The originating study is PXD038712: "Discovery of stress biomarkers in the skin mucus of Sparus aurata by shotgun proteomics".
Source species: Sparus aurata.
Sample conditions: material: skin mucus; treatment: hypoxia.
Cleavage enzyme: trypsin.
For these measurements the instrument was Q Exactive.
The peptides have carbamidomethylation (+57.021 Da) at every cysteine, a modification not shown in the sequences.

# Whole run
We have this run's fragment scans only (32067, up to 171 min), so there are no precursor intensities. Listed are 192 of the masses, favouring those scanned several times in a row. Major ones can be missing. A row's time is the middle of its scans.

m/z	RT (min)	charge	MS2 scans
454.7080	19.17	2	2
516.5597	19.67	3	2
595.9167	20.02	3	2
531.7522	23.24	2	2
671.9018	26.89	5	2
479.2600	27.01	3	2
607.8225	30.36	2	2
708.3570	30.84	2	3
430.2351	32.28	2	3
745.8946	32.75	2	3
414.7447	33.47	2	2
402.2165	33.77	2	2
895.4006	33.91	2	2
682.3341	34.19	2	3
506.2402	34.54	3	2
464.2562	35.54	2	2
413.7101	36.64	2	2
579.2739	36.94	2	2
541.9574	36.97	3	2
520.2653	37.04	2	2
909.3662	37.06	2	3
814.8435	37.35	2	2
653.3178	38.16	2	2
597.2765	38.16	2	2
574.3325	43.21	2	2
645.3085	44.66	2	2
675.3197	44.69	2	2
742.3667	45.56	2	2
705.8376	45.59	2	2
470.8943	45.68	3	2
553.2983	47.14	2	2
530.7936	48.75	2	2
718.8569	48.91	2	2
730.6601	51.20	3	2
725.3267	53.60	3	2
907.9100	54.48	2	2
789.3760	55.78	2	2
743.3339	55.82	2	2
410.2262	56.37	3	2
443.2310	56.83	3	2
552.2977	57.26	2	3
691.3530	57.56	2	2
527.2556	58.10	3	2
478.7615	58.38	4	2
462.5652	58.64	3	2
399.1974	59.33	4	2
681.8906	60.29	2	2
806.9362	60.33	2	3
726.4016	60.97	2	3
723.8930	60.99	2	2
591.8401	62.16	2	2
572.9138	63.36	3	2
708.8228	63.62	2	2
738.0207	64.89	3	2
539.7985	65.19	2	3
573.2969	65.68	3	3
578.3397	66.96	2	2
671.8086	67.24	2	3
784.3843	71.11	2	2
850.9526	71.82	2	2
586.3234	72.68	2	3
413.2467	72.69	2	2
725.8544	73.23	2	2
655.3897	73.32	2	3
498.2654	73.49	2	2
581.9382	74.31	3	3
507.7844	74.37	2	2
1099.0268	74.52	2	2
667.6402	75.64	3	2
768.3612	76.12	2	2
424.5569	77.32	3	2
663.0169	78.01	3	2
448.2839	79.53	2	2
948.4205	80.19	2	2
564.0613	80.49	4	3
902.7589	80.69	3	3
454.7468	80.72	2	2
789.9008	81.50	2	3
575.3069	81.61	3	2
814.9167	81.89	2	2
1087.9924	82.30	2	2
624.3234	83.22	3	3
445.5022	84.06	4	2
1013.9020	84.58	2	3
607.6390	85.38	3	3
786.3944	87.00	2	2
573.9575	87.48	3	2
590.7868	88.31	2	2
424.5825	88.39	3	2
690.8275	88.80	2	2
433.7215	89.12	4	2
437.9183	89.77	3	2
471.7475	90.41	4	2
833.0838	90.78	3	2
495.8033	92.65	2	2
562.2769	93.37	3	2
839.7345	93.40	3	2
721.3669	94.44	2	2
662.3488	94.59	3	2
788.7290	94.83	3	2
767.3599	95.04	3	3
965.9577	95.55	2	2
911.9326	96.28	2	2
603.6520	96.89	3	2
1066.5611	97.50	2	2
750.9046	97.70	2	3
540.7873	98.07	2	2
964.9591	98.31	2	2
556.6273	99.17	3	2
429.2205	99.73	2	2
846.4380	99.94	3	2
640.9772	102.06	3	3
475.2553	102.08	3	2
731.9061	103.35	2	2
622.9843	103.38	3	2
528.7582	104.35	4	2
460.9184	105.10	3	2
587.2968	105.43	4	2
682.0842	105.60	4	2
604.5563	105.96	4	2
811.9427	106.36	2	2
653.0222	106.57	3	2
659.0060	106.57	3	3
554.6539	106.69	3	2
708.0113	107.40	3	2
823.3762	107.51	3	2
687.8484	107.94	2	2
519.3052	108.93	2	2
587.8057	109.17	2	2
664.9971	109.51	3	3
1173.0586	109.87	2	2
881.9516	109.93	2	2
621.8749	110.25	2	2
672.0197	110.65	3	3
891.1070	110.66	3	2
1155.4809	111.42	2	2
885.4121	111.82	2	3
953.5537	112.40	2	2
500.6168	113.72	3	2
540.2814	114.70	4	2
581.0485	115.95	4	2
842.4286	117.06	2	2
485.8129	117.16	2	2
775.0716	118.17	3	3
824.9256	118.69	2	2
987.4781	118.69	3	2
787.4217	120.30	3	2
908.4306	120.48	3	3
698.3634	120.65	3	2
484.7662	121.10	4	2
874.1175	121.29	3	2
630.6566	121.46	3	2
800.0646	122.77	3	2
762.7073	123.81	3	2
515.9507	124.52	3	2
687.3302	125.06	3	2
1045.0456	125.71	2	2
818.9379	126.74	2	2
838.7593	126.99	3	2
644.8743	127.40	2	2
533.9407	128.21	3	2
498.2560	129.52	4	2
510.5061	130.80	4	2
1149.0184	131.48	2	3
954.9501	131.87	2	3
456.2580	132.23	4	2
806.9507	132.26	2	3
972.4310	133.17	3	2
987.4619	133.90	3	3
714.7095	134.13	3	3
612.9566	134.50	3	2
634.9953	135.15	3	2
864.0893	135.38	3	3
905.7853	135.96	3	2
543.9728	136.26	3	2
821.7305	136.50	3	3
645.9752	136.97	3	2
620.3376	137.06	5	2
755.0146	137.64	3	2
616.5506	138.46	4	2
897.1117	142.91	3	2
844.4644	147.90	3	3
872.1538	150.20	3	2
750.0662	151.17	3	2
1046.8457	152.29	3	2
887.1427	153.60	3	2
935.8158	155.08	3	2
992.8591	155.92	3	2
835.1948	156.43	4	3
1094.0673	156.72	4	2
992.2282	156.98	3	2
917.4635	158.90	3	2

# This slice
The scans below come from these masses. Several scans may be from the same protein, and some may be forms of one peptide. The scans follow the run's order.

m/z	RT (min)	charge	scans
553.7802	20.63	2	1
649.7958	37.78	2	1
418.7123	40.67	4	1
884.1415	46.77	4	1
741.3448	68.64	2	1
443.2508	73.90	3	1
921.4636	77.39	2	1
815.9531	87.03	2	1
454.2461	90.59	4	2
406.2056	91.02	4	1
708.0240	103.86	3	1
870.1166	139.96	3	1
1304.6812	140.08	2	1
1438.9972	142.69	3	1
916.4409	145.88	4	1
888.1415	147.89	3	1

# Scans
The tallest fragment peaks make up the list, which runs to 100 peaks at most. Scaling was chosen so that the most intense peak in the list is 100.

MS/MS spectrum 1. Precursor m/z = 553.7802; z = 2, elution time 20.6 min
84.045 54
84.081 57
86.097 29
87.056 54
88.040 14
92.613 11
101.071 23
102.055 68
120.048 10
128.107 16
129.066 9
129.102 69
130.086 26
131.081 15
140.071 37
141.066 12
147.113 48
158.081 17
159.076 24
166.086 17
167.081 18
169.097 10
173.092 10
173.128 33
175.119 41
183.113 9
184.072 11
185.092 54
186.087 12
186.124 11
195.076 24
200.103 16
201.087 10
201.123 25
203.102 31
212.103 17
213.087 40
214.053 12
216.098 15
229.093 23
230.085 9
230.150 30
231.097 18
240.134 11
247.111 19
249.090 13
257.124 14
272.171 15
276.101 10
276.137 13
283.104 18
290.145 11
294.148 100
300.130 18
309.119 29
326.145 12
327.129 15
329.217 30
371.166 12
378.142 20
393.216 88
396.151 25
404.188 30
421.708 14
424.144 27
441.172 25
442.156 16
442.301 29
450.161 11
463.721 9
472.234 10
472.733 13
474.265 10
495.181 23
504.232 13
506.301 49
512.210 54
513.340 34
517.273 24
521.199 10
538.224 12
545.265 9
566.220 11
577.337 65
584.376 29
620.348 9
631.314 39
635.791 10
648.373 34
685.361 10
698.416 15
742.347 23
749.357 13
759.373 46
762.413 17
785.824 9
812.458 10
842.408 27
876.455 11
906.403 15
Interpreted peaks:
ion	m/z
y1	147.11
y2	294.15
y3	393.22
y4	506.30
y5	577.34
y6	648.37
y7	762.41
y8	876.46
b2	231.10
y1-H2O	129.10
y1-NH3	130.09
y2-CH4SO	230.15
y2-H2O	276.14
y3-CH4SO	329.22
y4-CH4SO	442.30
y5-CH4SO	513.34
y6-CH4SO	584.38
y7-CH4SO	698.42
y8-CH4SO	812.46
b2-H2O	213.09
b3-H2O	327.13
b4-H2O	441.17
b4-NH3	442.16
b5-H2O	512.21
a1	102.06
a2	203.10
prec-NH3 2+	545.27
int. NAA	257.12
int. NNA	300.13
int. NNAA	371.17
imm. E-H2O	84.05
imm. K-NH3	84.08
imm. L/I	86.10
imm. N	87.06
Top hit: ETNNAAIVM(+15.99)K
Confidence in the match: secure
From: Glia maturation factor (GMFB, A0A671X6W1)

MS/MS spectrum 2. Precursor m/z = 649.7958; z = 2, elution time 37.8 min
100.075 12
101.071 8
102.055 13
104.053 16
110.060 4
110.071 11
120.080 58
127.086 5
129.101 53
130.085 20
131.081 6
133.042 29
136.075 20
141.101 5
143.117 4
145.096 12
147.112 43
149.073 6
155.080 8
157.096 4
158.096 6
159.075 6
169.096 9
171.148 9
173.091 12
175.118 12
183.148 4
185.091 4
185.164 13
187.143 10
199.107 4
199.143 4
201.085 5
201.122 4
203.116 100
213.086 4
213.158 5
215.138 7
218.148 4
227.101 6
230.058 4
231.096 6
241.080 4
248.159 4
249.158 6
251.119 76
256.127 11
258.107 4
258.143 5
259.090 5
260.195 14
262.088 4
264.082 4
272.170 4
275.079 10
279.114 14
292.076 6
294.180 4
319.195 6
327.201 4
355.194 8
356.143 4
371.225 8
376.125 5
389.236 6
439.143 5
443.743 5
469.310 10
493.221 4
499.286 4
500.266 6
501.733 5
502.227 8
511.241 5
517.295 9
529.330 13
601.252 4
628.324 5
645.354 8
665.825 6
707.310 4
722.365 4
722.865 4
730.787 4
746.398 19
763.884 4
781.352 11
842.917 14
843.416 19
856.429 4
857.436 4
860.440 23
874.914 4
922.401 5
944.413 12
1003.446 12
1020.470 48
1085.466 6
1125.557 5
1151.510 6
Interpreted peaks:
ion	m/z
y1	147.11
y2	260.20
y3	389.24
y4	517.30
y5	645.35
y6	746.40
y7	860.44
y8	1020.47
y9	1151.51
b2	279.11
b3	439.14
y1-H2O	129.10
y1-NH3	130.09
y3-H2O	371.23
y4-H2O	499.29
y4-NH3	500.27
y5-NH3	628.32
y7-NH3	843.42
y8-NH3	1003.45
y8-H2O 2+	501.73
y8-NH3 2+	502.23
a2	251.12
int. CNT	376.13
imm. Q	101.07
imm. E	102.06
imm. M	104.05
imm. F	120.08
imm. C(cam)	133.04
Top hit: FMCNTQQELK
Confidence in the match: secure
From: GDP-mannose pyrophosphorylase Aa (GMPPA, A0A671XKA4)

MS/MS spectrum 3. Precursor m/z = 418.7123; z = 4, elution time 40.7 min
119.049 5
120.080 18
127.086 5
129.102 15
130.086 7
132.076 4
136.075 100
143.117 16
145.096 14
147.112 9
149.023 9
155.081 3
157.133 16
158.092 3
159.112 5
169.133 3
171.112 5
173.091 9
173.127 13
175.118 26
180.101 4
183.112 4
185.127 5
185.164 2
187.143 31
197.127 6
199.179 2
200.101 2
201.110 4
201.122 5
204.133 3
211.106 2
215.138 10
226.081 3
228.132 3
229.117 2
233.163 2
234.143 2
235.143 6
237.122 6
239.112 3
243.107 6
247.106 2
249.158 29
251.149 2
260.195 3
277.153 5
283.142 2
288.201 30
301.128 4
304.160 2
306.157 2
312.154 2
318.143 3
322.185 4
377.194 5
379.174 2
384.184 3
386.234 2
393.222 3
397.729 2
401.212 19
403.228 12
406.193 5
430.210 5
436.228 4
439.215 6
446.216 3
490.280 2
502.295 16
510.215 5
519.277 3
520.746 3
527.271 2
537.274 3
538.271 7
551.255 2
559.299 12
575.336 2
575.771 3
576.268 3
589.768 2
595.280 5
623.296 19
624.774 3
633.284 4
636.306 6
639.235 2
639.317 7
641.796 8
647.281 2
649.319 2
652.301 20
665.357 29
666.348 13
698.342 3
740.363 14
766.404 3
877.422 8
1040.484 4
Interpreted peaks:
ion	m/z
y1	175.12
y2	304.16
y3	401.21
y3 2+	201.11
y4	538.27
y5	639.32
y6	740.36
y7	877.42
y7 2+	439.22
y8	1040.48
y8 2+	520.75
y10 2+	641.80
y11 2+	698.34
b2	277.15
b10 2+	636.31
y1-NH3	158.09
y3-NH3	384.18
y7-H2O 2+	430.21
y9-H2O 2+	575.77
y9-NH3 2+	576.27
y10-NH3 2+	633.28
a2	249.16
imm. Y	136.08
Top hit: LYLNQYHTTHPER
Confidence in the match: secure
From: GDP-mannose pyrophosphorylase Aa (GMPPA, A0A671XKA4)
Apparently also in the isolation window: ATYVDLR/2 at m/z 419.23, with b2 173.09, y2 288.20, y3 403.23, y4 502.30, y5 665.36, y6 766.40

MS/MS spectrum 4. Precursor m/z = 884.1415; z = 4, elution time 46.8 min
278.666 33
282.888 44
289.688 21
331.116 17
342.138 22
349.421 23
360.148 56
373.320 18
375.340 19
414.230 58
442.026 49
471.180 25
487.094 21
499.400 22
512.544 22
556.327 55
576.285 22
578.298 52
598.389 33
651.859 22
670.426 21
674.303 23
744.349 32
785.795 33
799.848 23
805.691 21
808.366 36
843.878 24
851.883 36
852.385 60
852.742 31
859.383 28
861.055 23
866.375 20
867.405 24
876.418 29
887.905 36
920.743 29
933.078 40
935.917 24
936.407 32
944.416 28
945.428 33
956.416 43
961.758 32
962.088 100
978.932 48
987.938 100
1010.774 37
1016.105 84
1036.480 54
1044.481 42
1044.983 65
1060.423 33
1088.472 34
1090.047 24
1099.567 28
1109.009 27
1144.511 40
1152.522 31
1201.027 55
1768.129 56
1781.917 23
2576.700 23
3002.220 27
Interpreted peaks:
ion	m/z
y4	556.33
y4 2+	278.67
y6 2+	414.23
y9 2+	578.30
y13 2+	808.37
y14 2+	851.88
y16 2+	944.42
y17 2+	987.94
y18 2+	1044.48
y19 2+	1109.01
y20 2+	1152.52
y23 3+	859.38
y26 3+	961.76
y27 3+	1016.11
y31 4+	866.38
b4	360.15
y13-NH3 2+	799.85
y16-NH3 2+	935.92
y17-H2O 2+	978.93
y21-NH3 2+	1201.03
b4-H2O	342.14
b5-NH3	471.18
y14 2+ 13C	852.39
y26 3+ 13C	962.09
y18 2+ 13C	1044.98
Top hit: ASNSQYSGYGTNSELSNASESEDVNDRDQRPR
Confidence in the match: probable
From: FMR1 autosomal homolog 2 (FXR2, A0A671XTU1)

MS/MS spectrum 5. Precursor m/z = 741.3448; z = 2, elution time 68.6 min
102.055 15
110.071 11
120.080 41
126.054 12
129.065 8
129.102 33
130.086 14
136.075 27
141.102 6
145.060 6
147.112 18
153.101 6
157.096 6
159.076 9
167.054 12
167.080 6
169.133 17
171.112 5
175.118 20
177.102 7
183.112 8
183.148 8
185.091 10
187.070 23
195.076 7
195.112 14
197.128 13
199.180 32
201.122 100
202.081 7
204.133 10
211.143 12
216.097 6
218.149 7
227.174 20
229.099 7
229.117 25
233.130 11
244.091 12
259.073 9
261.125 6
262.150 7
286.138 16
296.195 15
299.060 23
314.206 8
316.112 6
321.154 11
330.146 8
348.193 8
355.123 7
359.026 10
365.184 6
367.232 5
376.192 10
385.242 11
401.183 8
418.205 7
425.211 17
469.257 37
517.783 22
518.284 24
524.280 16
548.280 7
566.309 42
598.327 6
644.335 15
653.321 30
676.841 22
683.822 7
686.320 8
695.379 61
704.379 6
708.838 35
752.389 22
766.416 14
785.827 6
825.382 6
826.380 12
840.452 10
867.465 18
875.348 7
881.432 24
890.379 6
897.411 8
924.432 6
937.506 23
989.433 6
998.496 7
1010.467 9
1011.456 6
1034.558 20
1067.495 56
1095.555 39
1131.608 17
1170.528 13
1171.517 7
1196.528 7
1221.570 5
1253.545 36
Interpreted peaks:
ion	m/z
y1	175.12
y2	262.15
y3	425.21
y4	524.28
y5	653.32
y6	752.39
y7	881.43
y8	1010.47
y9	1067.50
y10	1196.53
y11	1253.55
y12 2+	683.82
b2	229.12
b3	286.14
a2	201.12
int. GEG	244.09
int. EGE	316.11
imm. E	102.06
imm. Y	136.08
Top hit: DIGEGEEVEVYSR
Confidence in the match: secure
From: FMR1 autosomal homolog 2 (FXR2, A0A671XTU1)
Apparently also in the isolation window: SGGFPPPPVPSTPSR/2 at m/z 740.39, with b2 145.06, b3 202.08, y6 644.34, y8 840.45, y9 937.51, y10 1034.56, y11 1131.61

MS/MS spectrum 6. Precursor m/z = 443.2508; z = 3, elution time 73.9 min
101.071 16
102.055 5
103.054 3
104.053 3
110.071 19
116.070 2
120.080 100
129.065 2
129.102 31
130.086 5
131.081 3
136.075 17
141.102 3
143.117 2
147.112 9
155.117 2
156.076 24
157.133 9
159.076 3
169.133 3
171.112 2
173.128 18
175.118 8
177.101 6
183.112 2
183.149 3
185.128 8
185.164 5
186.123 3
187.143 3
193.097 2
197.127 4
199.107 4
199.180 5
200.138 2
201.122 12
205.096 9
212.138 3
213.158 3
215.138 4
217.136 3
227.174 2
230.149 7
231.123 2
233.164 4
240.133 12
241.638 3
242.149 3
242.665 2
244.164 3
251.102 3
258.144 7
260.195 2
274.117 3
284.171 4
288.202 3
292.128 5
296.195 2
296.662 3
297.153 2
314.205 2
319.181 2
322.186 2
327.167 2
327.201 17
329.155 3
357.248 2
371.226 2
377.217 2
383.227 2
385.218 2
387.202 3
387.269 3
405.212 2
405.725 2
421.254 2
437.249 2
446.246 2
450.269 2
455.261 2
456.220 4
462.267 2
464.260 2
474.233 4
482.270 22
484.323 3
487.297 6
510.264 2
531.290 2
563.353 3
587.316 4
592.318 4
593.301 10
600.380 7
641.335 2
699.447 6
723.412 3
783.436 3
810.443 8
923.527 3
Interpreted peaks:
ion	m/z
y1	156.08
y2	284.17
y3	385.22
y4	482.27
y4 2+	241.64
y6	723.41
y7	810.44
y7 2+	405.73
y8	923.53
y8 2+	462.27
b2	205.10
b3	292.13
b4	405.21
y4-H2O	464.26
y5-H2O	592.32
y5-NH3	593.30
y5-H2O 2+	296.66
y5-NH3 2+	297.15
b3-H2O	274.12
b4-H2O	387.20
b6-H2O	587.32
a2	177.10
a4	377.22
prec-H2O 3+	437.25
int. PT-CO	171.11
int. SL-CO	173.13
int. SL-H2O	183.11
int. PT	199.11
int. LL-CO	199.18
int. SL	201.12
int. TK-H2O	212.14
int. LL	227.17
int. TK	230.15
int. GSL-H2O	240.13
int. IQ	242.15
int. GSL	258.14
int. SLL-H2O	296.20
int. SLL	314.21
int. QPT	327.17
int. PTK	327.20
int. GSLL	371.23
int. QPTK	455.26
imm. Q	101.07
imm. H	110.07
imm. F	120.08
Top hit: FGSLLSIQPTKH
Confidence in the match: secure
From: Serine/threonine-protein phosphatase 2A activator (PTPA, A0A671VC13)

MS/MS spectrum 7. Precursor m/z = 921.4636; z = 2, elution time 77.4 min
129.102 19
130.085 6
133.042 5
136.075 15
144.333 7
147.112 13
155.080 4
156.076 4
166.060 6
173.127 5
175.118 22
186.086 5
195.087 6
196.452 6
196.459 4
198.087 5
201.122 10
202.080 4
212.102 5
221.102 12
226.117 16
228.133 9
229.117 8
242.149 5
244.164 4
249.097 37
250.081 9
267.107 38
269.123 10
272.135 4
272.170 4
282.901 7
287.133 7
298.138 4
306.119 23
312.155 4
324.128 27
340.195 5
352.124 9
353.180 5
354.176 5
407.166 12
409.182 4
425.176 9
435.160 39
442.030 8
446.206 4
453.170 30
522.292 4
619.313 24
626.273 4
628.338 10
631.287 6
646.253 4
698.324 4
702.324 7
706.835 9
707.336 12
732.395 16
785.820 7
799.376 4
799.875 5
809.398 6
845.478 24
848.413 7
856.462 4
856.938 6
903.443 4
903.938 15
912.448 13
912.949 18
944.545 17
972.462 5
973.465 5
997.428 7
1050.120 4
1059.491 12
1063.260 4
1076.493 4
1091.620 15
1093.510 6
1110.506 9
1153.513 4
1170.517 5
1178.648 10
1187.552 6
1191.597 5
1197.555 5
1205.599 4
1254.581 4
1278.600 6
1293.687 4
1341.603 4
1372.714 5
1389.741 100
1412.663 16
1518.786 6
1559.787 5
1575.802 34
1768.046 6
Interpreted peaks:
ion	m/z
y1	175.12
y6	619.31
y7	732.40
y8	845.48
y9	944.55
y10	1091.62
y11	1178.65
y13	1389.74
y14	1518.79
y15	1575.80
y16 2+	856.94
b2	267.11
b3	324.13
b4	453.17
b9	997.43
b10	1110.51
y2-NH3	272.14
y13-NH3	1372.71
y16-NH3 2+	848.41
b2-H2O	249.10
b3-H2O	306.12
b4-H2O	435.16
b6-H2O	646.25
a4	425.18
prec-H2O 2+	912.45
prec-NH3 2+	912.95
int. AN	186.09
int. HG	195.09
int. NS	202.08
int. PN	212.10
int. TAN-H2O	269.12
int. TAN	287.13
Top hit: EHGEPNSFVILGTTANR
Confidence in the match: secure
From: GDP-mannose pyrophosphorylase Aa (GMPPA, A0A671XKA4)

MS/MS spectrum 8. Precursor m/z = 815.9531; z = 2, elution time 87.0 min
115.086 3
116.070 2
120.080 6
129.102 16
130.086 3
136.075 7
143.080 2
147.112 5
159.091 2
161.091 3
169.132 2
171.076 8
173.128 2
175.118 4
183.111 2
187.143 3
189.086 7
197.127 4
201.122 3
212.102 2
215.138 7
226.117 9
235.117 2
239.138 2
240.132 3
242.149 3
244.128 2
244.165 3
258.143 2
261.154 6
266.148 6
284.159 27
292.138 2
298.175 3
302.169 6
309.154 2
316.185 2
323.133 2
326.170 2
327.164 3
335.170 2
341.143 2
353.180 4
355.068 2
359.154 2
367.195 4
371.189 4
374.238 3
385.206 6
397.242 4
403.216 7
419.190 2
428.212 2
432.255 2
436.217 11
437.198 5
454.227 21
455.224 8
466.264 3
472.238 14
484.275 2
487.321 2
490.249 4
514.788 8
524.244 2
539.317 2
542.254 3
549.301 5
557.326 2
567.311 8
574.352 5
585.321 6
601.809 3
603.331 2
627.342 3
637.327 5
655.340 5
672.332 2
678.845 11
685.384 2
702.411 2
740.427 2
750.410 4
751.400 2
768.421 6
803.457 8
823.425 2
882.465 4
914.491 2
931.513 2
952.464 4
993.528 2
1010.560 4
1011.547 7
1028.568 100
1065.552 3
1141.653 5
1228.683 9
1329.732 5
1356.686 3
Interpreted peaks:
ion	m/z
y1	147.11
y2	261.15
y3	374.24
y4	487.32
y5	574.35
y6	702.41
y7	803.46
y8	931.51
y8 2+	466.26
y9	1028.57
y9 2+	514.79
y10	1141.65
y11	1228.68
y12	1329.73
b2	189.09
b3	302.17
b4	403.22
b5	490.25
b6	603.33
y1-H2O	129.10
y1-NH3	130.09
y2-NH3	244.13
y5-NH3	557.33
y6-NH3	685.38
y8-NH3	914.49
y9-H2O	1010.56
y9-NH3	1011.55
b2-H2O	171.08
b3-H2O	284.16
b4-H2O	385.21
b5-H2O	472.24
b6-H2O	585.32
a2	161.09
int. SI-CO	173.13
int. SI-H2O	183.11
int. TL-CO	187.14
int. TL-H2O	197.13
int. SI	201.12
int. TL	215.14
int. PQ	226.12
int. SIP	298.18
int. PQT-H2O	309.15
int. TLT	316.19
int. PQT	327.16
int. PQTQ	455.22
int. PQTQS	542.25
int. PQTQSL	655.34
Top hit: STLTSIPQTQSLLNK
Confidence in the match: secure
From: SEC24 homolog A, COPII coat complex component (SEC24A, A0A671Y534)

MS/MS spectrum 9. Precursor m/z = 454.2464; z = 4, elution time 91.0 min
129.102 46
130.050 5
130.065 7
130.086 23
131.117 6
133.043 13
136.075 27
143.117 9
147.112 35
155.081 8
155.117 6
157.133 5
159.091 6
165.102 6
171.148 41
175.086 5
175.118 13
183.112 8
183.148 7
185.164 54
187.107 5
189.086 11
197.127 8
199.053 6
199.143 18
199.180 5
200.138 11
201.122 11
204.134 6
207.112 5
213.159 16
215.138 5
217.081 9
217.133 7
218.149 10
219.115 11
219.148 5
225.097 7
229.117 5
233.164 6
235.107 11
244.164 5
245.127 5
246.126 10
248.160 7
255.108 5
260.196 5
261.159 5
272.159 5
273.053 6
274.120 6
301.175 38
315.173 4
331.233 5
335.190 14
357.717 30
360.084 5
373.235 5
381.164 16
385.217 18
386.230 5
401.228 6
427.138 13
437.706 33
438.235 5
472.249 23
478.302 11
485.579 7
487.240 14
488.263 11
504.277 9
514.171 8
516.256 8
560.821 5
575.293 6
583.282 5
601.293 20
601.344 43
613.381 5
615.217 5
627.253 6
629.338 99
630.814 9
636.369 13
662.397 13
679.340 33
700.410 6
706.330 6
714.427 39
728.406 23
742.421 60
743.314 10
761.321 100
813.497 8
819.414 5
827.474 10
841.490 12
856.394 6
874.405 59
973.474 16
Interpreted peaks:
ion	m/z
y1	147.11
y2	248.16
y3	335.19
y4	472.25
y5	601.29
y6	761.32
y6 2+	381.16
y7	874.41
y7 2+	437.71
y8	973.47
y8 2+	487.24
b2	229.12
b3	385.22
b5	629.34
b5 2+	315.17
b6	742.42
b7	841.49
y1-H2O	129.10
y1-NH3	130.09
y5-H2O	583.28
y6-H2O	743.31
y7-H2O	856.39
a2	201.12
a5	601.34
a6	714.43
a7	813.50
int. RPF	401.23
int. CEH	427.14
int. CEHS	514.17
int. DRPF	516.26
imm. C(cam)	133.04
Top hit: LDRPFLVVICEHSTK
Confidence in the match: secure
From: Serpin peptidase inhibitor, clade A (alpha-1 antiproteinase, antitrypsin), member 1 (SERPINA4, A0A671VHN9)

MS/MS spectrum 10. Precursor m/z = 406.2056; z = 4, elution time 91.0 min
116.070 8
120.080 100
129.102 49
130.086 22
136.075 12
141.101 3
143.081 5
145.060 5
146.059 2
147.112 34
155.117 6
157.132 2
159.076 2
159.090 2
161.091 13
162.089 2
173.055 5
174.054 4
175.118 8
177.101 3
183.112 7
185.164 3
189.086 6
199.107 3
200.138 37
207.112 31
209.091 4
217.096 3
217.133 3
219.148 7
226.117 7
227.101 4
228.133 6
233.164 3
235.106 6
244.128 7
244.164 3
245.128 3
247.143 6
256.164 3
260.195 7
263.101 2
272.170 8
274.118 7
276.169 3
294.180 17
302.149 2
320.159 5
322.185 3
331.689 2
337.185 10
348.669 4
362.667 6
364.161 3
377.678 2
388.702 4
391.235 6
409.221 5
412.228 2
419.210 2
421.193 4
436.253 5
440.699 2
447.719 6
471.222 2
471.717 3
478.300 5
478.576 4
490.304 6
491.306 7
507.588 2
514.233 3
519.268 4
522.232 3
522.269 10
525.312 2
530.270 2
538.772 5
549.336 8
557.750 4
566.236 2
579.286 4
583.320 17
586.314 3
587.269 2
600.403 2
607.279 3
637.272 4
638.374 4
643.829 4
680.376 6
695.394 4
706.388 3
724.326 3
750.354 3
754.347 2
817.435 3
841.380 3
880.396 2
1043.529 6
Interpreted peaks:
ion	m/z
y1	147.11
y2	294.18
y4	478.30
y5	549.34
y6	680.38
y7	817.44
y7 2+	409.22
y9	1043.53
y9 2+	522.27
y10 2+	586.31
y11 2+	643.83
y12 3+	478.58
y13 3+	507.59
b2	189.09
b8 2+	471.72
y1-H2O	129.10
y1-NH3	130.09
y2-H2O	276.17
a2	161.09
int. AAL	256.16
int. MAA	274.12
int. PEH	364.16
int. PEHMA	566.24
int. PEHMAA	637.27
imm. F	120.08
Top hit: TSFDKPEHMAALFK
Confidence in the match: secure
From: Nck-associated protein 1 (NCKAP1, A0A671VT59)

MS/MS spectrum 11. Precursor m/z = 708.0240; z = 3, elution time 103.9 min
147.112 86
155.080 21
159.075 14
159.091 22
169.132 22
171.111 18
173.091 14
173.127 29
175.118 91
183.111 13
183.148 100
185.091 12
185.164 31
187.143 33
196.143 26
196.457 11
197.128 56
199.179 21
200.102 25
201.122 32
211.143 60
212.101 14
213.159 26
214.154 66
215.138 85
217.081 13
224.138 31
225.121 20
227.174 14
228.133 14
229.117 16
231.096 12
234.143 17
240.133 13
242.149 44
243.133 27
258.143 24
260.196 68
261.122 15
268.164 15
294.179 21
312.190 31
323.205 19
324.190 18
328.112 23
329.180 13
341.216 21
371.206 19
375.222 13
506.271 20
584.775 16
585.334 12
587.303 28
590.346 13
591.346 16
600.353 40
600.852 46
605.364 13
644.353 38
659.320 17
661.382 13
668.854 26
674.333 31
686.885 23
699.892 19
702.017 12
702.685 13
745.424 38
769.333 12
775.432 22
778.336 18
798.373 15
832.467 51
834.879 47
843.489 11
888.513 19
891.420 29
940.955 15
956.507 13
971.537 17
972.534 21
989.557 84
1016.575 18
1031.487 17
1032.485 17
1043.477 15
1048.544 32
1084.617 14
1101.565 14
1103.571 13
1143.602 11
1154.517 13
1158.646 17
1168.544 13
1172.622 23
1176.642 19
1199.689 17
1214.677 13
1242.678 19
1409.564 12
Interpreted peaks:
ion	m/z
y1	147.11
y2	260.20
y3	375.22
y5	587.30
y6	674.33
y9	1031.49
y10	1168.54
y10 2+	584.78
y13 2+	778.34
y14 2+	834.88
y15 2+	891.42
y16 2+	940.96
b2	242.15
b3	341.22
y13-H2O 2+	769.33
b2-H2O	224.14
b2-NH3	225.12
b3-H2O	323.21
b3-NH3	324.19
b11-H2O 2+	659.32
a2	214.15
prec-H2O 3+	702.02
int. PDD	328.11
y9 13C	1032.49
Top hit: QLVILEEEHEDISPDDLK
Confidence in the match: secure
From: Glia maturation factor (GMFB, A0A671X6W1)

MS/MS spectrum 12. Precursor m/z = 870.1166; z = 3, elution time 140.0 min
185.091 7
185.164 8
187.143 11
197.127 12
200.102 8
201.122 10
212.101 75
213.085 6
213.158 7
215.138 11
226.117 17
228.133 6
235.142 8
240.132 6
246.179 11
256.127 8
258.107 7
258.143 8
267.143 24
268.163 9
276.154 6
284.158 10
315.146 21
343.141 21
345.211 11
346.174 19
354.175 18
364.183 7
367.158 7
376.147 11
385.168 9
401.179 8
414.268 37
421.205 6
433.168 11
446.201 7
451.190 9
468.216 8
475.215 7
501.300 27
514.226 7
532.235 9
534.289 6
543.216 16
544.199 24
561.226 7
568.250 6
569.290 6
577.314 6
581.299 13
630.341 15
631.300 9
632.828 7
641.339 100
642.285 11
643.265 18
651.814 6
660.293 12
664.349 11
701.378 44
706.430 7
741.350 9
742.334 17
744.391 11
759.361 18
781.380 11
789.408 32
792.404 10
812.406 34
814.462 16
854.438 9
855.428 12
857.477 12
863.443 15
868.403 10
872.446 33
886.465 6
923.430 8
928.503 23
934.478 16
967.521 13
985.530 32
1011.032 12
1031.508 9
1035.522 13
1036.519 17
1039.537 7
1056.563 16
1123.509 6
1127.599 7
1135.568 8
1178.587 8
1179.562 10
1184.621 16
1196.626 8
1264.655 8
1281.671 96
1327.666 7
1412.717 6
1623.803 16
Interpreted peaks:
ion	m/z
y2	246.18
y4	414.27
y5	501.30
y6	630.34
y7	701.38
y8	814.46
y9	928.50
y10	1056.56
y11	1127.60
y12	1184.62
y13	1281.67
y13 2+	641.34
y14	1412.72
y17	1623.80
y17 2+	812.41
b4	446.20
b5	561.23
b6	660.29
b7	759.36
b8	872.45
b9	985.53
b12	1196.63
b13	1327.67
y10-NH3	1039.54
y13-NH3	1264.66
y13-NH3 2+	632.83
b5-H2O	543.22
b5-NH3	544.20
b6-H2O	642.29
b6-NH3	643.27
b7-H2O	741.35
b7-NH3	742.33
b8-H2O	854.44
b9-H2O	967.52
int. SP	185.09
int. VL-CO	185.16
int. AQ	200.10
int. PGG	212.10
int. VL	213.16
int. PGA	226.12
int. NL	228.13
int. SPA	256.13
int. LPG	268.16
int. PGGM	343.14
int. PGAQ	354.18
int. PYD	376.15
int. AESP	385.17
int. GPYD	433.17
int. PGAQN	468.22
int. PYDV	475.22
int. PGAQNL	581.30
Top hit: QGPYDVVLLPGGMPGAQNLAESPAVK
Confidence in the match: secure
From: protein deglycase (PARK7, A0A671VZE2)

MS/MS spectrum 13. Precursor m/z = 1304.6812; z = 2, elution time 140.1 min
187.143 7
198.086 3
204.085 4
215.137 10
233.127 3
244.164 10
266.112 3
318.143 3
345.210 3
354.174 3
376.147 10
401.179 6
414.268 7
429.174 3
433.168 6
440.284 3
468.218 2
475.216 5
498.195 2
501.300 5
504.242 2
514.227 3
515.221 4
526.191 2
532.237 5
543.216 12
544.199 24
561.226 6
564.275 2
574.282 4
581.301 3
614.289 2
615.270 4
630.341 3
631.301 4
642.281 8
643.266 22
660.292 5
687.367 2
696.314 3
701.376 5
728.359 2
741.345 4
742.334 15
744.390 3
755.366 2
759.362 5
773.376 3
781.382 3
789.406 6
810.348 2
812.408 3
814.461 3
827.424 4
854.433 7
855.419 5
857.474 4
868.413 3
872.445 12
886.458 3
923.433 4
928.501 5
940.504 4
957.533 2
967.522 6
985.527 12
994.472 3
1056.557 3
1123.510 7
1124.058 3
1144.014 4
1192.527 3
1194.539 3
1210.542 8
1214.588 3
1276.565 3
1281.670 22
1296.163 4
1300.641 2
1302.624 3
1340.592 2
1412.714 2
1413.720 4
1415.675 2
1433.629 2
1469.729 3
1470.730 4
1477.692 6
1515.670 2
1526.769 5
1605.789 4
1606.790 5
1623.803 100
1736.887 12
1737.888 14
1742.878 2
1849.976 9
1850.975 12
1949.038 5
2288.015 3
The same neutral mass as scan 12, in a different charge state and at about the same time. Shared peaks include scan 12's y7, y8, y9, y10, y13, y14, y17 and y17 2+.
Interpreted peaks:
ion	m/z
y4	414.27
y5	501.30
y6	630.34
y7	701.38
y8	814.46
y9	928.50
y10	1056.56
y13	1281.67
y14	1412.71
y15	1469.73
y17	1623.80
y17 2+	812.41
y18	1736.89
y19	1849.98
y20	1949.04
b5	561.23
b6	660.29
b7	759.36
b8	872.45
b9	985.53
y16-NH3 2+	755.37
y17-H2O	1605.79
y17-NH3	1606.79
b3-NH3	266.11
b4-NH3	429.17
b5-H2O	543.22
b5-NH3	544.20
b6-H2O	642.28
b6-NH3	643.27
b7-H2O	741.35
b7-NH3	742.33
b8-H2O	854.43
b8-NH3	855.42
b9-H2O	967.52
a9	957.53
prec-NH3 2+	1296.16
int. GPY	318.14
int. PGAQ	354.17
int. PYD	376.15
int. GPYD	433.17
int. PGAQN	468.22
int. PYDV	475.22
int. PYDVV	574.28
int. PGAQNL	581.30
int. PYDVVL	687.37
y14 13C	1413.72
y15 13C	1470.73
y18 13C	1737.89
y19 13C	1850.98
Top hit: QGPYDVVLLPGGMPGAQNLAESPAVK
Confidence in the match: secure
From: protein deglycase (PARK7, A0A671VZE2)

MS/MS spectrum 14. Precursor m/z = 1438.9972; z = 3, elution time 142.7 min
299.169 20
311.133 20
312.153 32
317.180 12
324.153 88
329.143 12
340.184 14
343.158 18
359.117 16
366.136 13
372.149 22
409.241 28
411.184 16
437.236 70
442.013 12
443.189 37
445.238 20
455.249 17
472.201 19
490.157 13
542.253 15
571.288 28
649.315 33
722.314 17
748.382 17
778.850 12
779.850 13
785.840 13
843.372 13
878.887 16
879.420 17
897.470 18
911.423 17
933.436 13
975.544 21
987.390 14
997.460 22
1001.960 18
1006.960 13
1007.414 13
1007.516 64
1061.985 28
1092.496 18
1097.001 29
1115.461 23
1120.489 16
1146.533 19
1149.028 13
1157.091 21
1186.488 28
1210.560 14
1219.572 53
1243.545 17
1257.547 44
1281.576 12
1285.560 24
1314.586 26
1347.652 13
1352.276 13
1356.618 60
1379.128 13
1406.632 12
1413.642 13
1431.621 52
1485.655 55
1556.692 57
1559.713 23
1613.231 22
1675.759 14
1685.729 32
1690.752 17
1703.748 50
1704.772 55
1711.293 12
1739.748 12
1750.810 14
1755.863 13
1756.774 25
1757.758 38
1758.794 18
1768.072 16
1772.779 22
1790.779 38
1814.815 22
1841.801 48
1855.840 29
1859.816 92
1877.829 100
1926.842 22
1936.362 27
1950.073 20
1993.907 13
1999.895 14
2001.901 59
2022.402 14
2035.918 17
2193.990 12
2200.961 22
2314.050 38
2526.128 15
Interpreted peaks:
ion	m/z
y3	317.18
y4	445.24
y14	1431.62
y15	1559.71
y16	1690.75
y19	2001.90
y23 2+	1219.57
b3	343.16
b4	472.20
b8	1007.41
b9	1120.49
b10	1257.55
b11	1356.62
b12	1485.66
b13	1556.69
b13 2+	778.85
b14	1703.75
b15	1790.78
b16	1877.83
b19	2200.96
b20	2314.05
b22	2526.13
b36 2+	1999.90
y3-H2O	299.17
y8-NH3	843.37
y23-H2O 2+	1210.56
y27-H2O 2+	1406.63
y37-NH3 2+	2035.92
b14-H2O	1685.73
b15-H2O	1772.78
b16-H2O	1859.82
b20-NH3 2+	1149.03
b30-H2O 2+	1675.76
b35-H2O 2+	1926.84
a9	1092.50
int. EQA-H2O	311.13
int. PDV	312.15
int. PPE	324.15
int. EQA	329.14
int. PEL	340.18
int. NDE	359.12
int. NEQ	372.15
int. SPPE	411.18
int. PPEL	437.24
int. PDVM	443.19
int. NDEM	490.16
int. PDVMK	571.29
int. PPELPD	649.32
Top hit: INDEMFEQLHVEAFSSPPELPDVMKPQDSGSTANEQAVQ
Confidence in the match: secure
From: Elongin-B (ELOB, A0A671YSA9)

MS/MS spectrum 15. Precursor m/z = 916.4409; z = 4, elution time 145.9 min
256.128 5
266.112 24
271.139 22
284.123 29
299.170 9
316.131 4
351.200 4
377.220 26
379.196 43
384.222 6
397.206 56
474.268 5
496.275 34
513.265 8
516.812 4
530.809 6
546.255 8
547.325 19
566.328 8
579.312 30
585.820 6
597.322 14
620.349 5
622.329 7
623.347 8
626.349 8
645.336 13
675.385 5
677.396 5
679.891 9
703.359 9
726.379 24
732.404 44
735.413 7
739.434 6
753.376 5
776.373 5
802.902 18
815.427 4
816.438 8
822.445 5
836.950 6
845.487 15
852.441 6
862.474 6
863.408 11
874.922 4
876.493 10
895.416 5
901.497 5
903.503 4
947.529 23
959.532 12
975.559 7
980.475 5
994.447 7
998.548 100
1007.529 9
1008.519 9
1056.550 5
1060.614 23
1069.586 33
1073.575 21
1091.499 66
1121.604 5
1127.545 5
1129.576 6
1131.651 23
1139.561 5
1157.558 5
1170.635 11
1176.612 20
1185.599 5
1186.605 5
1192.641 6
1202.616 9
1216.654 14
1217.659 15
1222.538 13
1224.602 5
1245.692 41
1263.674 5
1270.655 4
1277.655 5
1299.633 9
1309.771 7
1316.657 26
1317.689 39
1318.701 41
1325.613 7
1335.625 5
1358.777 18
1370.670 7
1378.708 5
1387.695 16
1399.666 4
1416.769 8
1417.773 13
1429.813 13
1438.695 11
Interpreted peaks:
ion	m/z
y5	645.34
y6	776.37
y7	863.41
y8	994.45
y9	1091.50
y9 2+	546.26
y10	1222.54
y11	1335.63
b6	622.33
b7	735.41
b8	822.45
b9-H2O	903.50
b18-H2O 2+	874.92
Top hit: VSHQAVLSVDETGTEAAAVTTMEIMPMSMPEIMR
Confidence in the match: probable
From: Serpin peptidase inhibitor, clade A (alpha-1 antiproteinase, antitrypsin), member 1 (SERPINA4, A0A671VHN9)
Apparently also in the isolation window: AAQIELLHALANIANENNLGQGIMVK/3 at m/z 915.83, with b3 271.14, y3 377.22, b4 384.22, b5 513.27, y5 547.33, b6 626.35, y6 675.39, y7 732.40, b7 739.43, y8 845.49, b8 876.49, b9 947.53, y9 959.53, b10 1060.61, y10 1073.58, b11 1131.65, y11 1202.62, b12 1245.69, y12 1316.66, b13 1358.78, y13 1387.70, b14 1429.81

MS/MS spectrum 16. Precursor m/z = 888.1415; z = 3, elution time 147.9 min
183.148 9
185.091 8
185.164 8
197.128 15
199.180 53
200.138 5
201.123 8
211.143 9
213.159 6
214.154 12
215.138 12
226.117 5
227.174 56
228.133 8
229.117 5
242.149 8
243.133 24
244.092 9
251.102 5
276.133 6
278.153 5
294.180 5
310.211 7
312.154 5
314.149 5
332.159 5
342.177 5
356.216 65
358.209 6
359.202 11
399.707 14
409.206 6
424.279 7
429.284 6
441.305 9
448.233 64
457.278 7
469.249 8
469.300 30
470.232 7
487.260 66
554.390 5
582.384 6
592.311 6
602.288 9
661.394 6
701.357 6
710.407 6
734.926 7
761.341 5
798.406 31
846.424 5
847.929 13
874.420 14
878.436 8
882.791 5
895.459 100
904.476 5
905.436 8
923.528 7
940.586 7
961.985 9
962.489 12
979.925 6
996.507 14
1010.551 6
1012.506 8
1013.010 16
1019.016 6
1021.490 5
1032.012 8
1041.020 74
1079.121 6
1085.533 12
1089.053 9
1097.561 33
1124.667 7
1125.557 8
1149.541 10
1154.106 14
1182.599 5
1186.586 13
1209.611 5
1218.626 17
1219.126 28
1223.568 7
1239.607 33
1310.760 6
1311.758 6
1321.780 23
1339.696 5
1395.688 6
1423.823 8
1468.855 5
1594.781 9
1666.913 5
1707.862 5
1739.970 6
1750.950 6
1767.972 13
Interpreted peaks:
ion	m/z
y3	359.20
y4	487.26
y5	602.29
y6	701.36
y7	798.41
y7 2+	399.71
y8	895.46
y8 2+	448.23
y9	996.51
y10	1125.56
y14 2+	847.93
y15 2+	905.44
y16 2+	961.99
y17 2+	1012.51
y18 2+	1041.02
y19 2+	1097.56
y20 2+	1154.11
y21 2+	1218.63
b2	227.17
b3	356.22
b4	469.30
b5	582.38
b10	1124.67
b12	1423.82
b14	1666.91
b15	1767.97
y3-NH3	342.18
y4-H2O	469.25
y4-NH3	470.23
y8-NH3	878.44
y18-H2O 2+	1032.01
y19-NH3 2+	1089.05
y21-H2O 2+	1209.61
a2	199.18
a4	441.31
a5	554.39
a15	1739.97
int. PS	185.09
int. PV	197.13
int. IN-CO	200.14
int. LD-CO	201.12
int. TL	215.14
int. QP	226.12
int. IN	228.13
int. LD	229.12
int. LE	243.13
int. NE	244.09
int. PPV	294.18
int. PVD	312.15
int. PPVD	409.21
y16 2+ 13C	962.49
y17 2+ 13C	1013.01
y21 2+ 13C	1219.13
Top hit: LLELLGTLDRWINETPPVDQPSR
Confidence in the match: secure
From: Serine/threonine-protein phosphatase 2A activator (PTPA, A0A671VC13)

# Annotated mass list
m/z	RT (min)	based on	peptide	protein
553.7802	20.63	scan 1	ETNNAAIVM(+15.99)K	GMFB
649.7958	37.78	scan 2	FMCNTQQELK	GMPPA
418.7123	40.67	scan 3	LYLNQYHTTHPER	GMPPA
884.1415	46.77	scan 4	ASNSQYSGYGTNSELSNASESEDVNDRDQRPR	FXR2
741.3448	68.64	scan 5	DIGEGEEVEVYSR	FXR2
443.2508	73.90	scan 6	FGSLLSIQPTKH	PTPA
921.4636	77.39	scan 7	EHGEPNSFVILGTTANR	GMPPA
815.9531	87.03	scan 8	STLTSIPQTQSLLNK	SEC24A
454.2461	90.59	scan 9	LDRPFLVVICEHSTK	SERPINA4
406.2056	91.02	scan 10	TSFDKPEHMAALFK	NCKAP1
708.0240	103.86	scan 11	QLVILEEEHEDISPDDLK	GMFB
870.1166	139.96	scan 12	QGPYDVVLLPGGMPGAQNLAESPAVK	PARK7
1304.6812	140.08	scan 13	QGPYDVVLLPGGMPGAQNLAESPAVK	PARK7
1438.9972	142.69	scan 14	INDEMFEQLHVEAFSSPPELPDVMKPQDSGSTANEQAVQ	ELOB
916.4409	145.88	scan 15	VSHQAVLSVDETGTEAAAVTTMEIMPMSMPEIMR	SERPINA4
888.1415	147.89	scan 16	LLELLGTLDRWINETPPVDQPSR	PTPA

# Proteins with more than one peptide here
- Scans 1 and 11: 2 peptides of Glia maturation factor (GMFB, A0A671X6W1). These scans cover residues 28-37 and 43-60 of its 151 residues.
- Scans 2, 3 and 7: 3 peptides of GDP-mannose pyrophosphorylase Aa (GMPPA, A0A671XKA4). These scans cover residues 68-77, 132-148 and 267-279 of its 427 residues.
- Scans 4 and 5: 2 peptides of FMR1 autosomal homolog 2 (FXR2, A0A671XTU1). These scans cover residues 58-70 and 440-471 of its 675 residues.
- Scans 6 and 16: 2 peptides of Serine/threonine-protein phosphatase 2A activator (PTPA, A0A671VC13). These scans cover residues 79-101 and 313-324 of its 324 residues.
- Scans 9 and 15: 2 peptides of Serpin peptidase inhibitor, clade A (alpha-1 antiproteinase, antitrypsin), member 1 (SERPINA4, A0A671VHN9). These scans cover residues 378-426 of its 440 residues.